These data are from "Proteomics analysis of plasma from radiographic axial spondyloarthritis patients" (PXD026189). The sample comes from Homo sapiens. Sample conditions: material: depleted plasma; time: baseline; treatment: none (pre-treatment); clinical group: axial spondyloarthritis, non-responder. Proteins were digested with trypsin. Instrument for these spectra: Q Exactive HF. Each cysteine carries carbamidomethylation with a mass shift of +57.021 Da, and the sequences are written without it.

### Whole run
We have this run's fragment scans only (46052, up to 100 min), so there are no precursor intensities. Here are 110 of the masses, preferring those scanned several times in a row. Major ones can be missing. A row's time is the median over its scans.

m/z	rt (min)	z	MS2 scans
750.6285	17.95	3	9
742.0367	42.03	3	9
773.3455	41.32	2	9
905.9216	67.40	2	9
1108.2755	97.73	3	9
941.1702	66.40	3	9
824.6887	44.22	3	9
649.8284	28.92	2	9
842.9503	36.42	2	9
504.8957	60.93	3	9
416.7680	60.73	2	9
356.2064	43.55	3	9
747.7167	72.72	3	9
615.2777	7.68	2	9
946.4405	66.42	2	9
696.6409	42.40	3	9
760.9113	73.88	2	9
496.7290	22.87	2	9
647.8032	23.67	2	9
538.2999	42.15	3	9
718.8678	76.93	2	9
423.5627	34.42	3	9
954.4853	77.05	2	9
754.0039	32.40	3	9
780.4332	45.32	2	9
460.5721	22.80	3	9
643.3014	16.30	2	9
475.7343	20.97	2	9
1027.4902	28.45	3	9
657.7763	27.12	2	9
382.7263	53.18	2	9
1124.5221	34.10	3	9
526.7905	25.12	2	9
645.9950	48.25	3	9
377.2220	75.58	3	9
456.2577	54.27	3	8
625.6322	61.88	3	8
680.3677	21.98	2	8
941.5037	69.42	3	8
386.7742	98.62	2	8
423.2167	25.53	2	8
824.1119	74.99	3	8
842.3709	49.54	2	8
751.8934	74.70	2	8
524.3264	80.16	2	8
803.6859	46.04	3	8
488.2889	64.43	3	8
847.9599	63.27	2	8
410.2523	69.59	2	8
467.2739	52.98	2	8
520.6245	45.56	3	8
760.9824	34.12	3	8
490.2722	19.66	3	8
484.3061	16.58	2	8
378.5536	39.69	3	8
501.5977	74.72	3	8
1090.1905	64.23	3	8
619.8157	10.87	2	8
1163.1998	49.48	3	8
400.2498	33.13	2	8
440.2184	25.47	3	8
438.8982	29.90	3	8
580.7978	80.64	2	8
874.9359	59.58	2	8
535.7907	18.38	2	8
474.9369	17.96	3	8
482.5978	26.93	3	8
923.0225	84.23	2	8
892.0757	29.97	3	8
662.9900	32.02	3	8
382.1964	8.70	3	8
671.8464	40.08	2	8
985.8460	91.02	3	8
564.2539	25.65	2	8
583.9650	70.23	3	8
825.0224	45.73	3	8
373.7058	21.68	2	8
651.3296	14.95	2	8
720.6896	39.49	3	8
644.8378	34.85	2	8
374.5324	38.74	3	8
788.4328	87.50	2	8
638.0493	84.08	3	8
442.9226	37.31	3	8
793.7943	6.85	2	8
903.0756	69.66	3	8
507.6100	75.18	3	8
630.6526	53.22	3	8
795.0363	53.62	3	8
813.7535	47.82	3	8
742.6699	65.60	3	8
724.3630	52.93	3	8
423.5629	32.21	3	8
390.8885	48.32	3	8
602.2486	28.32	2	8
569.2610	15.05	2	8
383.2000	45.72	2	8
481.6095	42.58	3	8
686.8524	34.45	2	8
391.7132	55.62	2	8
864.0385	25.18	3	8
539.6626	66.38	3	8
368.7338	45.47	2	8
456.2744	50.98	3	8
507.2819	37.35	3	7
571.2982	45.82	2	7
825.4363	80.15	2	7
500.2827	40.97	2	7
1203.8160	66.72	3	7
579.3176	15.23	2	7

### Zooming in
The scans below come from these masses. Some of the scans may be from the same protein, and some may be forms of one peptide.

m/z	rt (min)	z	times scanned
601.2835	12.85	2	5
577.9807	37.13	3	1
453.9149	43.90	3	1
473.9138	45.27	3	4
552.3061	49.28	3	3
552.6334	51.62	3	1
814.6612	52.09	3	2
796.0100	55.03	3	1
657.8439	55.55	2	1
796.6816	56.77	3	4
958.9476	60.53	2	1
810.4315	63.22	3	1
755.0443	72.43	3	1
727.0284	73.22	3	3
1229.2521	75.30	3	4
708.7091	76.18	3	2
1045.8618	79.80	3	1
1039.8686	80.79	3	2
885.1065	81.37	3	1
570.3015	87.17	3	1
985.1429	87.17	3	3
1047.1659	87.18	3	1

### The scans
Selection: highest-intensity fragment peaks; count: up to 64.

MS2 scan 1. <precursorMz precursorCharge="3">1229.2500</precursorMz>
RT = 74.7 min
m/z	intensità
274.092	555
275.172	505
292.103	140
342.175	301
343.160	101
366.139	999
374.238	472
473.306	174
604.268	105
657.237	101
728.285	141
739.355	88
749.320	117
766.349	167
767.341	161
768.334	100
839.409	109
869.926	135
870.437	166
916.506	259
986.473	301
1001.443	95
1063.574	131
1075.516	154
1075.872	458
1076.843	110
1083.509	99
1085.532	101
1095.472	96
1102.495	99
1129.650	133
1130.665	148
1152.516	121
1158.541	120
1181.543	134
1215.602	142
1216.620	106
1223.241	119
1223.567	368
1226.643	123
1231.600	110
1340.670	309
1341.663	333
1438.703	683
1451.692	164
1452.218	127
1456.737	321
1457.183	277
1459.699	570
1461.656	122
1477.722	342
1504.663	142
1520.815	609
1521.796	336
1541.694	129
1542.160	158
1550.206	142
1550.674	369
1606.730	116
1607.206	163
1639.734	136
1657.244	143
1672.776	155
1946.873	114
Candidate: NVQFN(deam)YPHTSVTDVTQNNFHNYFGGSEIVVAGK isolated at M+1
Certainty: likely
Competing matches: NVQFN(deam)YPHTSVTDVTQN(deam)NFHNYFGGSEIVVAGK [unlikely]; NVQFN(deam)YPHTSVTDVTQ(deam)NNFHNYFGGSEIVVAGK [unlikely]
Protein: Inter-alpha-trypsin inhibitor heavy chain H2 (ITIH2, P19823)
Peak annotations, assuming the first: 275.172 -> y3, 342.175 -> b3, 374.238 -> y4, 473.306 -> y5, 604.268 -> b5, 749.320 -> b6-18, 767.341 -> b6, 869.926 -> y16(2+), 916.506 -> y10, 1001.443 -> b8, 1063.574 -> y11, 1102.495 -> b9, 1223.241 -> precursor-17(3+), 1223.567 -> precursor-17(3+) iso1, 1226.643 -> y12, 1340.670 -> y13, 1341.663 -> y13 iso1, 1459.699 -> y27(2+), 1477.722 -> y14, 1504.663 -> b13, 1606.730 -> b28(2+), 1946.873 -> b17

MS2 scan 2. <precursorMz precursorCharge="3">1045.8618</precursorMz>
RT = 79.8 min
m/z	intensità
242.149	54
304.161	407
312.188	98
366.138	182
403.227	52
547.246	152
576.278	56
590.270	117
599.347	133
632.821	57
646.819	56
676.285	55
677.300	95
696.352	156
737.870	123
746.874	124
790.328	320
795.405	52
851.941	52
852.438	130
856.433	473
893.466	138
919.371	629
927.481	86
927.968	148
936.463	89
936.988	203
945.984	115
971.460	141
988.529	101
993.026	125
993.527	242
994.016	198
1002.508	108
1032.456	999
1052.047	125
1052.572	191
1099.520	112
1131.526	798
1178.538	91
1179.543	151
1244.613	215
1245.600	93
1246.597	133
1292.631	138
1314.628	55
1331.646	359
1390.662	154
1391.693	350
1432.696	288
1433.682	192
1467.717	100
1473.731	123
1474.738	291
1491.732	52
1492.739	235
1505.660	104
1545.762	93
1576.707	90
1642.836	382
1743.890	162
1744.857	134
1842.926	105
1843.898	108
Candidate: SILQ(deam)M(ox)SLDHHIVTPLTSLVIENEAGDER isolated at M+1
Certainty: probable
Competing matches: none
Protein: Inter-alpha-trypsin inhibitor heavy chain H2 (ITIH2, P19823)
Peak annotations: 304.161 -> y2, 312.188 -> TPL internal, 547.246 -> y5, 590.270 -> b10(2+), 646.819 -> b11(2+), 676.285 -> y6, 696.352 -> b12(2+), 737.870 -> b13-18(2+), 746.874 -> b13(2+), 790.328 -> y7, 795.405 -> b14(2+), 851.941 -> b15(2+), 852.438 -> b15(2+) iso1, 893.466 -> b16-18(2+), 919.371 -> y8, 936.988 -> b17-18(2+), 945.984 -> b17(2+), 993.527 -> b18-18(2+), 994.016 -> b18-17(2+), 1002.508 -> b18(2+), 1032.456 -> y9, 1052.047 -> b19(2+), 1131.526 -> y10, 1179.543 -> b10, 1244.613 -> y11, 1292.631 -> b11, 1314.628 -> y12-17, 1331.646 -> y12, 1391.693 -> b12, 1432.696 -> y13, 1467.717 -> y26(2+), 1474.738 -> b13-18, 1492.739 -> b13, 1545.762 -> y14, 1642.836 -> y15, 1743.890 -> y16, 1842.926 -> y17

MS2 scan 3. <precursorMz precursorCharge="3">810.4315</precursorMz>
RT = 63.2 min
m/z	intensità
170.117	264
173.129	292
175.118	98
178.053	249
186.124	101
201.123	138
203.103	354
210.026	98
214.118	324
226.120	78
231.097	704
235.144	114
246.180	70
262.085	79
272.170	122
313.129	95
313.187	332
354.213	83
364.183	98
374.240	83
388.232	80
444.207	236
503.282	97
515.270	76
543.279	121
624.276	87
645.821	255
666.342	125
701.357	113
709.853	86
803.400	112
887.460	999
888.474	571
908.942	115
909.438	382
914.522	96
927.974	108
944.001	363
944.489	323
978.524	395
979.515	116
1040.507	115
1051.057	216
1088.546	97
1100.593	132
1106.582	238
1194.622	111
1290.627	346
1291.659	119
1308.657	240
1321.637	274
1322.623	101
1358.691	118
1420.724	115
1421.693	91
Candidate: TEVNVLPGAKVQ(deam)FELHYQEVK
Certainty: probable
Competing matches: none
Protein: Inter-alpha-trypsin inhibitor heavy chain H2 (ITIH2, P19823)
Peak annotations: 203.103 -> a2, 226.120 -> PGA internal, 231.097 -> b2, 246.180 -> y2, 313.187 -> VNV internal, 354.213 -> PGAK internal, 444.207 -> b4, 503.282 -> y4, 543.279 -> b5, 666.342 -> y5, 803.400 -> y6, 887.460 -> y15(2+), 944.001 -> y16(2+), 1321.637 -> y10, 1420.724 -> y11

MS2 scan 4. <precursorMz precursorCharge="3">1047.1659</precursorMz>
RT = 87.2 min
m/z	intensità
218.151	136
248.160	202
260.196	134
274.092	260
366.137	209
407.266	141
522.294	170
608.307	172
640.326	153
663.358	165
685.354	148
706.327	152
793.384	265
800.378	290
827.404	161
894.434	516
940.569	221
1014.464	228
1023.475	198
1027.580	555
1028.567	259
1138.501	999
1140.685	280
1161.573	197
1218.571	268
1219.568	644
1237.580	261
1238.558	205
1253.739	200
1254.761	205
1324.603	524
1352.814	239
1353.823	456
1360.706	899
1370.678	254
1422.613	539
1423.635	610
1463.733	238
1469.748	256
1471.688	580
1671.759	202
Candidate: NVKEN(deam)IQ(deam)DNISLFSLGM(ox)GFDVDYDFLK
Certainty: unlikely
Competing matches: N(deam)VKENIQ(deam)DNISLFSLGM(ox)GFDVDYDFLK [unlikely]; NVKENIQ(deam)DN(deam)ISLFSLGM(ox)GFDVDYDFLK [unlikely]; N(deam)VKEN(deam)IQDNISLFSLGM(ox)GFDVDYDFLK [unlikely]
Too few site-determining ions to place the modification firmly.
Protein: Inter-alpha-trypsin inhibitor heavy chain H2 (ITIH2, P19823), if the peptide is right
Peak annotations, assuming the first: 260.196 -> y2, 407.266 -> y3, 522.294 -> y4, 685.354 -> y5, 800.378 -> y6, 1014.464 -> y8, 1161.573 -> b21-18(2+), 1218.571 -> y10, 1219.568 -> b22-17(2+), 1370.678 -> b12, 1422.613 -> y12

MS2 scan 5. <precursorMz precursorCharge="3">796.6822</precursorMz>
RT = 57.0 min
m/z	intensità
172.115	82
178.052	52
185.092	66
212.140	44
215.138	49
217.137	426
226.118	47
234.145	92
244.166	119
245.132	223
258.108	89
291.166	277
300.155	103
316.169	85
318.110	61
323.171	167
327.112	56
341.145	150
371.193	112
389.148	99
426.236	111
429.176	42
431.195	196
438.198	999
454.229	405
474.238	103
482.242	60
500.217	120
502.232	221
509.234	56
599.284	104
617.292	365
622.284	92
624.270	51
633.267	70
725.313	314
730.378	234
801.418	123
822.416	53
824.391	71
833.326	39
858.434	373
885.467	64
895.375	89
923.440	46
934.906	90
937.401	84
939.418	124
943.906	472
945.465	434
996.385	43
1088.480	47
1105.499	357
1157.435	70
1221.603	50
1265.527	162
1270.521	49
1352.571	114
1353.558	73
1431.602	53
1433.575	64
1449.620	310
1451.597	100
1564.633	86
Candidate: MLADAPPQDPSCCSGALYYGSK
Certainty: confident
Competing matches: none
Protein: Inter-alpha-trypsin inhibitor heavy chain H2 (ITIH2, P19823)
Peak annotations: 185.092 -> PS internal, 217.137 -> a2, 226.118 -> PQ internal, 234.145 -> y2, 245.132 -> b2, 258.108 -> ADA internal, 291.166 -> y3, 300.155 -> LAD internal, 316.169 -> b3, 323.171 -> PPQ internal, 341.145 -> PQD internal, 371.193 -> LADA internal, 431.195 -> b4, 438.198 -> PPQD internal, 454.229 -> y4, 474.238 -> a5, 502.232 -> b5, 599.284 -> b6, 617.292 -> y5, 622.284 -> PPQDPS internal, 633.267 -> y11(2+), 725.313 -> y13(2+), 730.378 -> y6, 801.418 -> y7, 824.391 -> b8, 858.434 -> y8, 895.375 -> y16(2+), 934.906 -> y17-18(2+), 939.418 -> b9, 943.906 -> y17(2+), 945.465 -> y9, 1088.480 -> y10-17, 1105.499 -> y10, 1265.527 -> y11, 1352.571 -> y12, 1431.602 -> y13-18, 1449.620 -> y13, 1564.633 -> y14

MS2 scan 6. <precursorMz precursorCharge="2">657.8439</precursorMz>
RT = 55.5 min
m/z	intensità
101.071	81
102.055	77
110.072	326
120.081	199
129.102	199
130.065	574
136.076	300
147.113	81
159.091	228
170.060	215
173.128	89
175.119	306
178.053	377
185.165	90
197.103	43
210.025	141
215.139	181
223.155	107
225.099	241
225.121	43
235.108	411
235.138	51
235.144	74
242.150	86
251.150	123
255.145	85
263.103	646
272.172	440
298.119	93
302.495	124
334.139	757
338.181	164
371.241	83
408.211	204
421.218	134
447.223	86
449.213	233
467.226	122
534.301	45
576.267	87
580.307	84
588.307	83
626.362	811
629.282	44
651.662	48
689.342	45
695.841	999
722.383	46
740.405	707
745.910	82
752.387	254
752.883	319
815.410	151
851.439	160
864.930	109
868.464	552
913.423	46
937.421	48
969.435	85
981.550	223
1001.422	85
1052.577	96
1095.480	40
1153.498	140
Candidate: DFALQNPSAVPR
Certainty: confident
Competing matches: none
Protein: Insulin-like growth factor-binding protein complex acid labile subunit (IGFALS, P35858)
Peak annotations: 101.071 -> imm. Q, 120.081 -> imm. F, 175.119 -> y1, 235.108 -> a2, 242.150 -> LQ internal, 255.145 -> y2-17, 263.103 -> b2, 272.172 -> y2, 334.139 -> b3, 371.241 -> y3, 447.223 -> b4, 626.362 -> y6, 740.405 -> y7, 851.439 -> y8-17, 868.464 -> y8, 981.550 -> y9, 1052.577 -> y10

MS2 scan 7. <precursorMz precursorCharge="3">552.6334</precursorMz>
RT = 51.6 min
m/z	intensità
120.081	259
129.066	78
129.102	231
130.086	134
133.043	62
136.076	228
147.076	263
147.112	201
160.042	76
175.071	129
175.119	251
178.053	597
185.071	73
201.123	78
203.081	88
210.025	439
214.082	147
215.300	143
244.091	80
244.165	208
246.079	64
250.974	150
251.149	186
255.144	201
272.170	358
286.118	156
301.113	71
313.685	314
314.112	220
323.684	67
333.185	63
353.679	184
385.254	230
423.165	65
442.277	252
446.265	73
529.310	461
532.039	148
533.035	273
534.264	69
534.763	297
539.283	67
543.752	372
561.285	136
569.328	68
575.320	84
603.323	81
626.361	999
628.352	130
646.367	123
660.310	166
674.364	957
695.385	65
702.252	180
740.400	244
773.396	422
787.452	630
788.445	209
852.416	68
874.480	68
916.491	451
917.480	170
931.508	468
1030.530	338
Against scan 6, this peptide measures about 341.21 Da heavier. Recurring here: scan 6's y1, y2, y6 and y7.
Candidate: ALRDFALQ(deam)NPSAVPR
Certainty: confident
Competing matches: none
Protein: Insulin-like growth factor-binding protein complex acid labile subunit (IGFALS, P35858)
Peak annotations: 120.081 -> imm. F, 175.119 -> y1, 244.091 -> Q(deam)N internal, 255.144 -> y2-17, 272.170 -> y2, 313.685 -> y6(2+), 442.277 -> y4, 529.310 -> y5, 603.323 -> b5, 626.361 -> y6, 646.367 -> a6, 674.364 -> b6, 740.400 -> y7, 787.452 -> b7, 852.416 -> y8-17, 916.491 -> b8, 1030.530 -> b9

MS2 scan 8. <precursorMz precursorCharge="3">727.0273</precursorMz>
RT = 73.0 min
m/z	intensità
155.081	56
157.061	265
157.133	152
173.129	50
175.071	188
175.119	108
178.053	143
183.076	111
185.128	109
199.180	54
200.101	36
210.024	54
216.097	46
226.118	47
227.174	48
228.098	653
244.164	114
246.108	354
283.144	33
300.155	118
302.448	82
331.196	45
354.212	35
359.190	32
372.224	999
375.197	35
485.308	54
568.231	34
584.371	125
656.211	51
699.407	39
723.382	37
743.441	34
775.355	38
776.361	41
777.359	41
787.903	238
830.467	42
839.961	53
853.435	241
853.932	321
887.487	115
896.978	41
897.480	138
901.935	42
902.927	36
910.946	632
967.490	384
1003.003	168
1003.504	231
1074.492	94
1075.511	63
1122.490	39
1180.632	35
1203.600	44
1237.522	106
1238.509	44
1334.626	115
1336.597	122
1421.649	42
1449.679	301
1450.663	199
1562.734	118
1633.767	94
Candidate: SSALDMENFRTEVN(deam)VLPGAK
Certainty: probable
Competing matches: none
Protein: Inter-alpha-trypsin inhibitor heavy chain H2 (ITIH2, P19823)
Peak annotations: 155.081 -> PG internal, 157.061 -> b2-18, 157.133 -> AL-28 internal, 175.071 -> b2, 185.128 -> AL internal, 226.118 -> PGA internal, 228.098 -> b3-18, 246.108 -> b3, 300.155 -> ALD internal, 331.196 -> a4, 354.212 -> y4-18, 359.190 -> b4, 372.224 -> y4, 485.308 -> y5, 584.371 -> y6, 699.407 -> y7, 723.382 -> y13(2+), 787.903 -> y14(2+), 853.435 -> y15(2+), 853.932 -> y15(2+) iso1, 901.935 -> y16-18(2+), 910.946 -> y16(2+), 967.490 -> y17(2+), 1003.003 -> y18(2+), 1003.504 -> y18(2+) iso1

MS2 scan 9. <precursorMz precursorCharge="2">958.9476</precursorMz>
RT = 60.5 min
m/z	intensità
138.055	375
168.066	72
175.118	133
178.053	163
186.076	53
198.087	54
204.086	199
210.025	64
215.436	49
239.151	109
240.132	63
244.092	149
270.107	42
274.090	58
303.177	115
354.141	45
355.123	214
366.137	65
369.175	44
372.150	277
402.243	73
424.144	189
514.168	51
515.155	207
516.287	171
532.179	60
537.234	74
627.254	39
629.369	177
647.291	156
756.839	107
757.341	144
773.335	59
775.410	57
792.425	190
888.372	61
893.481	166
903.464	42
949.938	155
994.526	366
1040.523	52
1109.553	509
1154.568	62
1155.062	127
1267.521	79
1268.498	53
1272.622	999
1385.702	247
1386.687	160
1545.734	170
Candidate: QDQCIYN(deam)TTYLNVQR
Certainty: confident
Competing matches: none
Protein: Alpha-1-acid glycoprotein 1 (ORM1, P02763)
Peak annotations: 175.118 -> y1, 244.092 -> b2, 303.177 -> y2, 354.141 -> b3-18, 355.123 -> b3-17, 372.150 -> b3, 402.243 -> y3, 514.168 -> b4-18, 515.155 -> b4-17, 516.287 -> y4, 532.179 -> b4, 627.254 -> b5-18, 629.369 -> y5, 775.410 -> y6-17, 792.425 -> y6, 893.481 -> y7, 949.938 -> precursor-18(2+), 994.526 -> y8, 1109.553 -> y9, 1272.622 -> y10, 1385.702 -> y11, 1545.734 -> y12

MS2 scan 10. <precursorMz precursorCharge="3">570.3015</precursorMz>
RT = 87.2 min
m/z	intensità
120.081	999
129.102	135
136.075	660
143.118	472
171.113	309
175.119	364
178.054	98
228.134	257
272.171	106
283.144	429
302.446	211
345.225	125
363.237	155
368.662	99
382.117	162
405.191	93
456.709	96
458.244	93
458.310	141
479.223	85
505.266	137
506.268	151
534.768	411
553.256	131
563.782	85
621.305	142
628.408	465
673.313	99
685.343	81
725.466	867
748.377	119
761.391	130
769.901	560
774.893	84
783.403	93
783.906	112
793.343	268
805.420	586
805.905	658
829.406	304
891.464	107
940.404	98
Candidate: VAGLLEDTFPGLLGLR + a calcium ion in place of two protons (+37.947 Da) (site open)
Certainty: probable
Competing matches: none
Protein: Insulin-like growth factor-binding protein complex acid labile subunit (IGFALS, P35858)
Peak annotations: 120.081 -> imm. F, 143.118 -> a2, 171.113 -> b2, 175.119 -> y1, 228.134 -> b3, 345.225 -> y3, 363.237 -> y7(2+), 458.310 -> y4, 563.782 -> y10(2+), 628.408 -> y6, 725.466 -> y7, 761.391 -> y14-17(2+), 769.901 -> y14(2+), 805.420 -> y15(2+)

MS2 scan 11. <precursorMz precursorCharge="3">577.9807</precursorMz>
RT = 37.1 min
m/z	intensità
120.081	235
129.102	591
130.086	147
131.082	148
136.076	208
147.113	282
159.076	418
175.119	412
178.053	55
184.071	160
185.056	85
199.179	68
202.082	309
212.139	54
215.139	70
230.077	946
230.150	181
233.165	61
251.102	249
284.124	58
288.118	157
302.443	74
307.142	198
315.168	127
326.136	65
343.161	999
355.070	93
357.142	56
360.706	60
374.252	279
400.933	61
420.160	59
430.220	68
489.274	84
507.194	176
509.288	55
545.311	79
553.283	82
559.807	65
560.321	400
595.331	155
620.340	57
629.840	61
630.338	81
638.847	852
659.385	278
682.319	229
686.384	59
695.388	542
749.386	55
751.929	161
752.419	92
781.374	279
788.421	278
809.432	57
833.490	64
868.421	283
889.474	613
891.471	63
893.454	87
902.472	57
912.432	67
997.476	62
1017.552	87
Candidate: NDLISATKTQ(deam)VADAKR
Certainty: confident
Competing matches: none
Protein: Inter-alpha-trypsin inhibitor heavy chain H2 (ITIH2, P19823)
Peak annotations: 131.082 -> SA-28 internal, 159.076 -> SA internal, 175.119 -> y1, 202.082 -> a2, 212.139 -> TK-18 internal, 230.077 -> b2, 230.150 -> TK internal, 315.168 -> a3, 326.136 -> b3-17, 343.161 -> b3, 374.252 -> y3, 489.274 -> y4, 509.288 -> y9(2+), 559.807 -> y10(2+), 595.331 -> y11(2+), 629.840 -> y12-18(2+), 630.338 -> y12-17(2+), 638.847 -> y12(2+), 659.385 -> y6, 686.384 -> y13-18(2+), 695.388 -> y13(2+), 751.929 -> y14(2+), 788.421 -> y7, 889.474 -> y8

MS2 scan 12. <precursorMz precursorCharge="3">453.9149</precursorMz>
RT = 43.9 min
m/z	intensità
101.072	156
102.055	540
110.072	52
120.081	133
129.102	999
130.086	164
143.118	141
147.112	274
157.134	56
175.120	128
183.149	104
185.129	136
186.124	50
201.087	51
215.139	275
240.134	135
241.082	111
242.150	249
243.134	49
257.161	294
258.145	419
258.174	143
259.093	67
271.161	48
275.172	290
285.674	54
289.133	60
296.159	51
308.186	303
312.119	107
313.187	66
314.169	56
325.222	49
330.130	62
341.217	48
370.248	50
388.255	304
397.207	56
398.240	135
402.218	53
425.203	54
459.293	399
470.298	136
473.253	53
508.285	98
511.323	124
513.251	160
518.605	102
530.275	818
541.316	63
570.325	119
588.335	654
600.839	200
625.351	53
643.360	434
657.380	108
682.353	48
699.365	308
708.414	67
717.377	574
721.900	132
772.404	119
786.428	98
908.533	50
Candidate: CKLAGLEEALQK
Certainty: confident
Competing matches: none
Peak annotations: 101.072 -> imm. Q, 102.055 -> imm. E, 129.102 -> y1-18, 130.086 -> y1-17, 147.112 -> y1, 157.134 -> LA-28 internal, 185.129 -> LA internal, 201.087 -> EA internal, 215.139 -> LE-28 internal, 241.082 -> EE-18 internal, 242.150 -> LQ internal, 243.134 -> LE internal, 257.161 -> y2-18, 258.145 -> y2-17, 259.093 -> EE internal, 275.172 -> y2, 289.133 -> b2, 296.159 -> EAL-18 internal, 312.119 -> EEA-18 internal, 313.187 -> ALQ internal, 314.169 -> EAL internal, 330.130 -> EEA internal, 370.248 -> y3-18, 388.255 -> y3, 402.218 -> b3, 459.293 -> y4, 473.253 -> b4, 513.251 -> b5-17, 530.275 -> b5, 570.325 -> y5-18, 588.335 -> y5, 625.351 -> b6-18, 643.360 -> b6, 699.365 -> y6-18, 717.377 -> y6, 772.404 -> b7

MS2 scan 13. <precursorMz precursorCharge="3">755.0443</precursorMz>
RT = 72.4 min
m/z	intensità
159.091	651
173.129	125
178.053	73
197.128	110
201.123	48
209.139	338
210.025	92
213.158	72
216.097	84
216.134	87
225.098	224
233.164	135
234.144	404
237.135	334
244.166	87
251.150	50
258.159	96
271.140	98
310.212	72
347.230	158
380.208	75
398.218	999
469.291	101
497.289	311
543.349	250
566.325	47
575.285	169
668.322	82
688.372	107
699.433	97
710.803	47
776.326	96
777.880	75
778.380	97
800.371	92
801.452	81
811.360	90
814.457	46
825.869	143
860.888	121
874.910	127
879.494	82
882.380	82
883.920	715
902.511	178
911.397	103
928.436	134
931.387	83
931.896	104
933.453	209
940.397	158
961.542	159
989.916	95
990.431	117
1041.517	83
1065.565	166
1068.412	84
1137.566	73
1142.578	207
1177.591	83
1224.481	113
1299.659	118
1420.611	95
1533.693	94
Candidate: FLHVPDTFEGHFDGVPVISK and a sodium ion in place of a proton (+21.982 Da), position not fixed by the fragments
Certainty: probable
Competing matches: none
Protein: Inter-alpha-trypsin inhibitor heavy chain H2 (ITIH2, P19823)
Peak annotations: 173.129 -> IS-28 internal, 197.128 -> VP internal, 201.123 -> IS internal, 209.139 -> HV-28 internal, 213.158 -> VI internal, 216.134 -> y2-18, 233.164 -> a2, 234.144 -> y2, 237.135 -> HV internal, 251.150 -> LH internal, 310.212 -> PVI internal, 347.230 -> y3, 380.208 -> b3-18, 398.218 -> b3, 469.291 -> a4, 497.289 -> b4, 543.349 -> y5, 668.322 -> y18(3+), 699.433 -> y7, 777.880 -> y14(2+), 778.380 -> y14(2+) iso1, 811.360 -> b14(2+), 860.888 -> b15(2+), 874.910 -> y16-18(2+), 883.920 -> y16(2+), 933.453 -> y17(2+), 961.542 -> y9

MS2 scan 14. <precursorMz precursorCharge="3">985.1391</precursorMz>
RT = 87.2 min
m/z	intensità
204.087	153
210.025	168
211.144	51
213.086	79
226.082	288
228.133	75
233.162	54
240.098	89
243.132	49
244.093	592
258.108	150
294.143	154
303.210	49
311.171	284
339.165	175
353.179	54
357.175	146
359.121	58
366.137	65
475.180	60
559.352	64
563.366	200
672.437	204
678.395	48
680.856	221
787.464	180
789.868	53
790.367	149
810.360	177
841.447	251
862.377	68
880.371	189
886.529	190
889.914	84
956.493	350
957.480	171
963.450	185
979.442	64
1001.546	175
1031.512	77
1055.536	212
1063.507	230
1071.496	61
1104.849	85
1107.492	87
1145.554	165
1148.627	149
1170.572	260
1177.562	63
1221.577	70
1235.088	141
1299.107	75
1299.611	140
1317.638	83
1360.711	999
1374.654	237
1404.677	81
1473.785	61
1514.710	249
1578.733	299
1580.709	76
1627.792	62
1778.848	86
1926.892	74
Candidate: ENIQDN(deam)ISLFSLGM(ox)GFDVDYDFLKR
Certainty: probable
Competing matches: none
Protein: Inter-alpha-trypsin inhibitor heavy chain H2 (ITIH2, P19823)
Peak annotations: 226.082 -> b2-18, 228.133 -> NI internal, 244.093 -> b2, 303.210 -> y2, 339.165 -> b3-18, 357.175 -> b3, 563.366 -> y4, 678.395 -> y5, 789.868 -> y13(2+), 810.360 -> b7-18, 841.447 -> y6, 889.914 -> y15(2+), 956.493 -> y7, 963.450 -> y16(2+), 979.442 -> precursor-17(3+), 1031.512 -> y18-64(2+), 1055.536 -> y8, 1063.507 -> y18(2+), 1170.572 -> y9, 1177.562 -> y20(2+), 1235.088 -> y21(2+), 1299.107 -> y22(2+), 1299.611 -> y10-18, 1317.638 -> y10, 1374.654 -> y11, 1514.710 -> y13-64, 1578.733 -> y13, 1627.792 -> y14-64, 1778.848 -> y15

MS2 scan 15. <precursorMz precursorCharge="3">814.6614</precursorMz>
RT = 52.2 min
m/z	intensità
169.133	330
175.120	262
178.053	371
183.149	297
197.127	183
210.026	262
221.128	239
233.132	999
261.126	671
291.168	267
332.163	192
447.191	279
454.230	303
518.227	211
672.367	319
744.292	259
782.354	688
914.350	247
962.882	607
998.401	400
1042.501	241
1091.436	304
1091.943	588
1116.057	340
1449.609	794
Candidate: M(ox)LADAPPQDPSCCSGALYYGSK plus a calcium ion in place of two protons (+37.947 Da), site not determined
Certainty: possible
Competing matches: none
Protein: Inter-alpha-trypsin inhibitor heavy chain H2 (ITIH2, P19823), if the peptide is right
Peak annotations: 197.127 -> b2-64, 233.132 -> a2, 261.126 -> b2, 291.168 -> y3, 332.163 -> b3, 447.191 -> b4, 454.230 -> y4, 518.227 -> b5, 914.350 -> y16(2+), 962.882 -> y17(2+), 998.401 -> y18(2+), 1091.436 -> y20(2+), 1091.943 -> y20(2+) iso1, 1449.609 -> y13

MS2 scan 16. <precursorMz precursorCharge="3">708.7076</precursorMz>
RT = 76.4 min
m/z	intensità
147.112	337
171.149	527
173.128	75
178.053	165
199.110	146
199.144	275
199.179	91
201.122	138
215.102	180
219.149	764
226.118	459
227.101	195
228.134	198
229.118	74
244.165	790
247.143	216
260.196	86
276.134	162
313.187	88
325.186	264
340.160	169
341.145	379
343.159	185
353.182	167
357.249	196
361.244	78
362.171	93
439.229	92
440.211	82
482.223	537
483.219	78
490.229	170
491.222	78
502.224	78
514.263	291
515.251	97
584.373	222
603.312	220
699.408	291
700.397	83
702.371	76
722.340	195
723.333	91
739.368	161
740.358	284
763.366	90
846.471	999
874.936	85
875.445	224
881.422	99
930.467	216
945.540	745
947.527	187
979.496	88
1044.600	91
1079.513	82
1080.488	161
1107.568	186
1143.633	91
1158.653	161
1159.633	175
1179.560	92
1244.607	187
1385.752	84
Candidate: VVNNSPQ(deam)PQN(deam)VVFDVQIPK
Certainty: unlikely
Competing matches: VVNN(deam)SPQPQN(deam)VVFDVQIPK [unlikely]; VVNNSPQPQN(deam)VVFDVQIPK isolated at M+1 [unlikely]; VVNNSPQ(deam)PQ(deam)NVVFDVQIPK [unlikely]
Protein: Inter-alpha-trypsin inhibitor heavy chain H2 (ITIH2, P19823), if the peptide is right
Peak annotations, assuming the first: 147.112 -> y1, 171.149 -> a2, 199.144 -> b2, 215.102 -> N(deam)V internal, 219.149 -> VF-28 internal, 226.118 -> PQ internal, 227.101 -> PQ(deam) internal, 228.134 -> VQ internal, 244.165 -> y2, 247.143 -> VF internal, 313.187 -> b3, 341.145 -> PQN(deam) internal, 343.159 -> QN(deam)V internal, 357.249 -> y3, 362.171 -> VFD internal, 440.211 -> PQN(deam)V internal, 490.229 -> FDVQ internal, 514.263 -> b5, 584.373 -> y5, 699.408 -> y6, 722.340 -> b7-18, 723.333 -> b7-17, 740.358 -> b7, 846.471 -> y7, 945.540 -> y8, 1044.600 -> y9, 1080.488 -> b10, 1159.633 -> y10, 1179.560 -> b11

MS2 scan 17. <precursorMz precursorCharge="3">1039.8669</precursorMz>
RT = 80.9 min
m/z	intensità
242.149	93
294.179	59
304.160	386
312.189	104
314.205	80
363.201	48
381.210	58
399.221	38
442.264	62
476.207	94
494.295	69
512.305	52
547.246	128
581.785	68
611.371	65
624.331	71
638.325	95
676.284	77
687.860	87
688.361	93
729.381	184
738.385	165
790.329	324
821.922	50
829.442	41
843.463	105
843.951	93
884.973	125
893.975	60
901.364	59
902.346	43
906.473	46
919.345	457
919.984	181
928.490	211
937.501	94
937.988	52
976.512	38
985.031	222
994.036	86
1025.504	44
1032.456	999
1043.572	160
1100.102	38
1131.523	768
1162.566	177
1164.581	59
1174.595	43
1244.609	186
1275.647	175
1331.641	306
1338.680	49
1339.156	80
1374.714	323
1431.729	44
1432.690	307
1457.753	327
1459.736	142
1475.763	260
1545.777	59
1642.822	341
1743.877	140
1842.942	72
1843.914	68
Candidate: SILQMSLDHHIVTPLTSLVIENEAGDER
Certainty: confident
Competing matches: none
Protein: Inter-alpha-trypsin inhibitor heavy chain H2 (ITIH2, P19823)
Peak annotations: 242.149 -> LQ internal, 294.179 -> TPL-18 internal, 304.160 -> y2, 312.189 -> TPL internal, 314.205 -> b3, 399.221 -> PLTS internal, 442.264 -> b4, 476.207 -> y4, 512.305 -> PLTSL internal, 547.246 -> y5, 581.785 -> b10(2+), 611.371 -> PLTSLV internal, 638.325 -> b11(2+), 676.284 -> y6, 687.860 -> b12(2+), 688.361 -> b12(2+) iso1, 729.381 -> b13-18(2+), 738.385 -> b13(2+), 790.329 -> y7, 821.922 -> y15(2+), 843.463 -> b15(2+), 884.973 -> b16-18(2+), 893.975 -> b16(2+), 901.364 -> y8-18, 902.346 -> y8-17, 928.490 -> b17-18(2+), 937.501 -> b17(2+), 985.031 -> b18-18(2+), 994.036 -> b18(2+), 1025.504 -> b9, 1032.456 -> y9, 1043.572 -> b19(2+), 1100.102 -> b20(2+), 1131.523 -> y10, 1162.566 -> b10, 1164.581 -> y21-17(2+), 1244.609 -> y11, 1275.647 -> b11, 1331.641 -> y12, 1338.680 -> y24(2+), 1374.714 -> b12, 1432.690 -> y13, 1457.753 -> b13-18, 1475.763 -> b13, 1545.777 -> y14, 1642.822 -> y15, 1743.877 -> y16, 1842.942 -> y17

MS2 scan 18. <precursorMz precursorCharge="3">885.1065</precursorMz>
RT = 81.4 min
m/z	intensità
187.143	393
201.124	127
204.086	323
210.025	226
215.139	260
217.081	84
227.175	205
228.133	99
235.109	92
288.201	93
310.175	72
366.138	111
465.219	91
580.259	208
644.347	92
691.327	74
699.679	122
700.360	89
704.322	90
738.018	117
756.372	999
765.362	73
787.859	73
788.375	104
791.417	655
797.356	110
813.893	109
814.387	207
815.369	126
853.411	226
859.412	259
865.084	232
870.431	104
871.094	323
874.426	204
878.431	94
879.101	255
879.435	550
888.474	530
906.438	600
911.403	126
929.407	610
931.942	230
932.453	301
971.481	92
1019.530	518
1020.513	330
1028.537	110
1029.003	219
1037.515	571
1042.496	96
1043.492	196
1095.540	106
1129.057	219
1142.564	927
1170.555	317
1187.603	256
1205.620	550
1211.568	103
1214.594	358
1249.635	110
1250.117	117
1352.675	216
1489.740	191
Candidate: TILDDLRAEDHFSVIDFNQNIR and a sodium ion in place of a proton (+21.982 Da), position not fixed by the fragments
Certainty: possible
Competing matches: none
Protein: Inter-alpha-trypsin inhibitor heavy chain H2 (ITIH2, P19823), if the peptide is right
Peak annotations: 187.143 -> a2, 215.139 -> b2, 227.175 -> IL internal, 228.133 -> NI internal, 288.201 -> y2, 580.259 -> b5, 644.347 -> y5, 791.417 -> y6, 874.426 -> b15(2+), 879.101 -> precursor-18(3+), 879.435 -> precursor-17(3+), 906.438 -> y7, 931.942 -> b16(2+), 1019.530 -> y8, 1028.537 -> y17-18(2+), 1029.003 -> y17-17(2+), 1037.515 -> y17(2+), 1187.603 -> y10-18, 1205.620 -> y10, 1211.568 -> y20-17(2+), 1352.675 -> y11, 1489.740 -> y12

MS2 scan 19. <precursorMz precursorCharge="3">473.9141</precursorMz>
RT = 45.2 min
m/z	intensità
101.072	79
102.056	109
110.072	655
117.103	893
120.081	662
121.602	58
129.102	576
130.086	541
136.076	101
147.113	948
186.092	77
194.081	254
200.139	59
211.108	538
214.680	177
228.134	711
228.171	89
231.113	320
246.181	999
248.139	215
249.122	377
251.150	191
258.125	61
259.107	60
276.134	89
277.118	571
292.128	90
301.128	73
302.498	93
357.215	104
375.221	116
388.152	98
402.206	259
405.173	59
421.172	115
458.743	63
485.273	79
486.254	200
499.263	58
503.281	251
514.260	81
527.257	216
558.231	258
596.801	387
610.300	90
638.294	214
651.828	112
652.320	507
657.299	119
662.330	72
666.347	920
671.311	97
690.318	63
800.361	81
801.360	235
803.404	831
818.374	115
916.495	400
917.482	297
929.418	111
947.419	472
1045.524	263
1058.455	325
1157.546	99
Compared with scan 3, this peptide measures about 1009.55 Da lighter. The peaks in common include scan 3's y2, y4, y5 and y6.
Candidate: VQFELHYQEVK
Certainty: confident
Competing matches: none
Protein: Inter-alpha-trypsin inhibitor heavy chain H2 (ITIH2, P19823)
Peak annotations: 101.072 -> imm. Q, 102.056 -> imm. E, 110.072 -> imm. H, 120.081 -> imm. F, 129.102 -> y1-18, 130.086 -> y1-17, 136.076 -> imm. Y, 147.113 -> y1, 200.139 -> a2, 211.108 -> b2-17, 228.134 -> b2, 228.171 -> y2-18, 246.181 -> y2, 248.139 -> QF-28 internal, 249.122 -> FE-28 internal, 251.150 -> LH internal, 259.107 -> FE-18 internal, 276.134 -> QF internal, 277.118 -> FE internal, 292.128 -> YQ internal, 301.128 -> HY internal, 357.215 -> y3-18, 375.221 -> y3, 402.206 -> y6(2+), 405.173 -> QFE internal, 421.172 -> YQE internal, 458.743 -> y7(2+), 485.273 -> y4-18, 486.254 -> y4-17, 503.281 -> y4, 514.260 -> b8-18(2+), 527.257 -> FELH internal, 558.231 -> HYQE internal, 596.801 -> y9(2+), 651.828 -> y10-18(2+), 652.320 -> y10-17(2+), 666.347 -> y5, 803.404 -> y6, 916.495 -> y7

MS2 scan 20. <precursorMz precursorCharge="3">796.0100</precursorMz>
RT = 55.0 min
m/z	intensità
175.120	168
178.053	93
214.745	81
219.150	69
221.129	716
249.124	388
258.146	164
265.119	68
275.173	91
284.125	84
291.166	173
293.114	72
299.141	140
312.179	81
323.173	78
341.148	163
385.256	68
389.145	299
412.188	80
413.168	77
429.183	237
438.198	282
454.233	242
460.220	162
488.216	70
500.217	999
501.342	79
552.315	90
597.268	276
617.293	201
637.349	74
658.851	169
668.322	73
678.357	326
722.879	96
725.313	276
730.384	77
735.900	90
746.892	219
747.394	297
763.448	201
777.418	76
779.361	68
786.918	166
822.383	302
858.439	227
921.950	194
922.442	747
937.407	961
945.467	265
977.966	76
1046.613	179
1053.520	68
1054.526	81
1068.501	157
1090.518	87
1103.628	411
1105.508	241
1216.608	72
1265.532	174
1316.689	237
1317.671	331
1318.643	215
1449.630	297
Compared with scan 5, this peptide measures about 2.02 Da lighter. Shared peaks include scan 5's y5, y6, y8, y9, y10, y11, y13 and y13(2+). Shifted by that mass: scan 5's b4 to 429.183, b5 to 500.217, b6 to 597.268, b8 to 822.383, b9 to 937.407.
Candidate: M(ox)LAD(-h2o)APPQDPSCCSGALYYGSK
Certainty: probable
Competing matches: none
Protein: Inter-alpha-trypsin inhibitor heavy chain H2 (ITIH2, P19823)
Peak annotations: 291.166 -> y3, 323.173 -> PPQ internal, 341.148 -> PQD internal, 429.183 -> b4, 438.198 -> PPQD internal, 454.233 -> y4, 500.217 -> b5, 597.268 -> b6, 617.293 -> y5, 725.313 -> y13(2+), 730.384 -> y6, 822.383 -> b8, 858.439 -> y8, 937.407 -> b9, 945.467 -> y9, 1105.508 -> y10, 1265.532 -> y11, 1449.630 -> y13

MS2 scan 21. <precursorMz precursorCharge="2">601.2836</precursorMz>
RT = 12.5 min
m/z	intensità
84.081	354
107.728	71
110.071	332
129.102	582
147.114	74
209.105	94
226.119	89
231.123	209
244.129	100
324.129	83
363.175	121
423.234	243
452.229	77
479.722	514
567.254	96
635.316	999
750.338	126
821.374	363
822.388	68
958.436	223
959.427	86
Candidate: DKHADPDFTR
Certainty: confident
Competing matches: none
Protein: Inter-alpha-trypsin inhibitor heavy chain H2 (ITIH2, P19823)
Peak annotations: 84.081 -> imm. K-17, 110.071 -> imm. H, 209.105 -> HA internal, 226.119 -> b2-18, 244.129 -> b2, 324.129 -> HAD internal, 363.175 -> b3-18, 423.234 -> y3, 452.229 -> b4, 479.722 -> y8(2+), 567.254 -> b5, 635.316 -> y5, 750.338 -> y6, 821.374 -> y7, 958.436 -> y8

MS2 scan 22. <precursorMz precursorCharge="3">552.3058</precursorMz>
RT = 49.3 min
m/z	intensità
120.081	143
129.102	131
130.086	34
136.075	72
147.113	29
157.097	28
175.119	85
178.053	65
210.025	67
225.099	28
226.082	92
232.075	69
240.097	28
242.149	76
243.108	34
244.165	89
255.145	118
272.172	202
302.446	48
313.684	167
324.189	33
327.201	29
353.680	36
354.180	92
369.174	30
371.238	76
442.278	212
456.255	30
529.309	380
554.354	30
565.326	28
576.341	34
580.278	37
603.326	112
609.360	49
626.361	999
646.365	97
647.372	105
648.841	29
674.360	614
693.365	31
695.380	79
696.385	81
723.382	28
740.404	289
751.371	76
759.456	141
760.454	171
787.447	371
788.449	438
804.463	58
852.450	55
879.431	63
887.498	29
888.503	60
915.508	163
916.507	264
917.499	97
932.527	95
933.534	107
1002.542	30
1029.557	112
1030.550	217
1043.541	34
Compared with scan 7, the neutral mass is about 0.98 Da lighter. Recurring here: scan 7's b7, y1, y2, y4, y5, y6, y6(2+) and y7. Shifted by that mass: that scan's b8 to 915.508.
Candidate: ALRDFALQNPSAVPR
Certainty: confident
Competing matches: none
Protein: Insulin-like growth factor-binding protein complex acid labile subunit (IGFALS, P35858)
Peak annotations: 120.081 -> imm. F, 175.119 -> y1, 242.149 -> LQ internal, 243.108 -> QN internal, 255.145 -> y2-17, 272.172 -> y2, 313.684 -> y6(2+), 371.238 -> y3, 442.278 -> y4, 456.255 -> b4, 529.309 -> y5, 603.326 -> b5, 626.361 -> y6, 646.365 -> a6, 648.841 -> y12-18(2+), 674.360 -> b6, 723.382 -> y7-17, 740.404 -> y7, 787.447 -> b7, 915.508 -> b8

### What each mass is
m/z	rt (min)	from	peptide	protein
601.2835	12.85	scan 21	DKHADPDFTR	ITIH2
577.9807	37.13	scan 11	NDLISATKTQ(deam)VADAKR	ITIH2
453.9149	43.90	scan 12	CKLAGLEEALQK	-
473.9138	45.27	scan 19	VQFELHYQEVK	ITIH2
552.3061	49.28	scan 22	ALRDFALQNPSAVPR	IGFALS
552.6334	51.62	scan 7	ALRDFALQ(deam)NPSAVPR	IGFALS
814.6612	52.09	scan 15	M(ox)LADAPPQDPSCCSGALYYGSK, carrying a calcium ion in place of two protons (+37.947 Da) at an undetermined site (only a guess)	ITIH2, if the peptide is right
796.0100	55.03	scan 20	M(ox)LAD(-h2o)APPQDPSCCSGALYYGSK	ITIH2
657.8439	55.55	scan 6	DFALQNPSAVPR	IGFALS
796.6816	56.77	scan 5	MLADAPPQDPSCCSGALYYGSK	ITIH2
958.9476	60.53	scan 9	QDQCIYN(deam)TTYLNVQR	ORM1
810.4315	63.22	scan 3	TEVNVLPGAKVQ(deam)FELHYQEVK	ITIH2
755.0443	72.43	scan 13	FLHVPDTFEGHFDGVPVISK and a sodium ion in place of a proton (+21.982 Da), position not fixed by the fragments	ITIH2
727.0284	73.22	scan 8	SSALDMENFRTEVN(deam)VLPGAK	ITIH2
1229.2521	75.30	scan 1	NVQFN(deam)YPHTSVTDVTQNNFHNYFGGSEIVVAGK isolated at M+1 (modification uncertain)	ITIH2
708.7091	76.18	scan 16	VVNNSPQ(deam)PQN(deam)VVFDVQIPK (only a guess)	ITIH2, if the peptide is right
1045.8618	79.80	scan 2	SILQ(deam)M(ox)SLDHHIVTPLTSLVIENEAGDER isolated at M+1	ITIH2
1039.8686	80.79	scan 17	SILQMSLDHHIVTPLTSLVIENEAGDER	ITIH2
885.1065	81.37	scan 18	TILDDLRAEDHFSVIDFNQNIR with a sodium ion in place of a proton (+21.982 Da); the site is not settled (only a guess)	ITIH2, if the peptide is right
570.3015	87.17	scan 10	VAGLLEDTFPGLLGLR + a calcium ion in place of two protons (+37.947 Da) (site open)	IGFALS
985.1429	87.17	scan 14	ENIQDN(deam)ISLFSLGM(ox)GFDVDYDFLKR	ITIH2
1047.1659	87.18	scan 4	NVKEN(deam)IQ(deam)DNISLFSLGM(ox)GFDVDYDFLK (only a guess)	ITIH2, if the peptide is right

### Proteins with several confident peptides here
- Scans 1, 2, 3, 5, 8, 11, 13, 14, 17, 19, 20 and 21: 10 peptides of Inter-alpha-trypsin inhibitor heavy chain H2 (ITIH2, P19823). These scans cover residues 157-187, 223-242, 360-375, 440-464, 500-532, 572-581 and 611-660 of its 946 residues. Scans 4, 15, 16 and 18 may belong here too.
- Scans 6, 7, 10 and 22: 3 peptides of Insulin-like growth factor-binding protein complex acid labile subunit (IGFALS, P35858). These scans cover residues 278-293 and 546-560 of its 605 residues.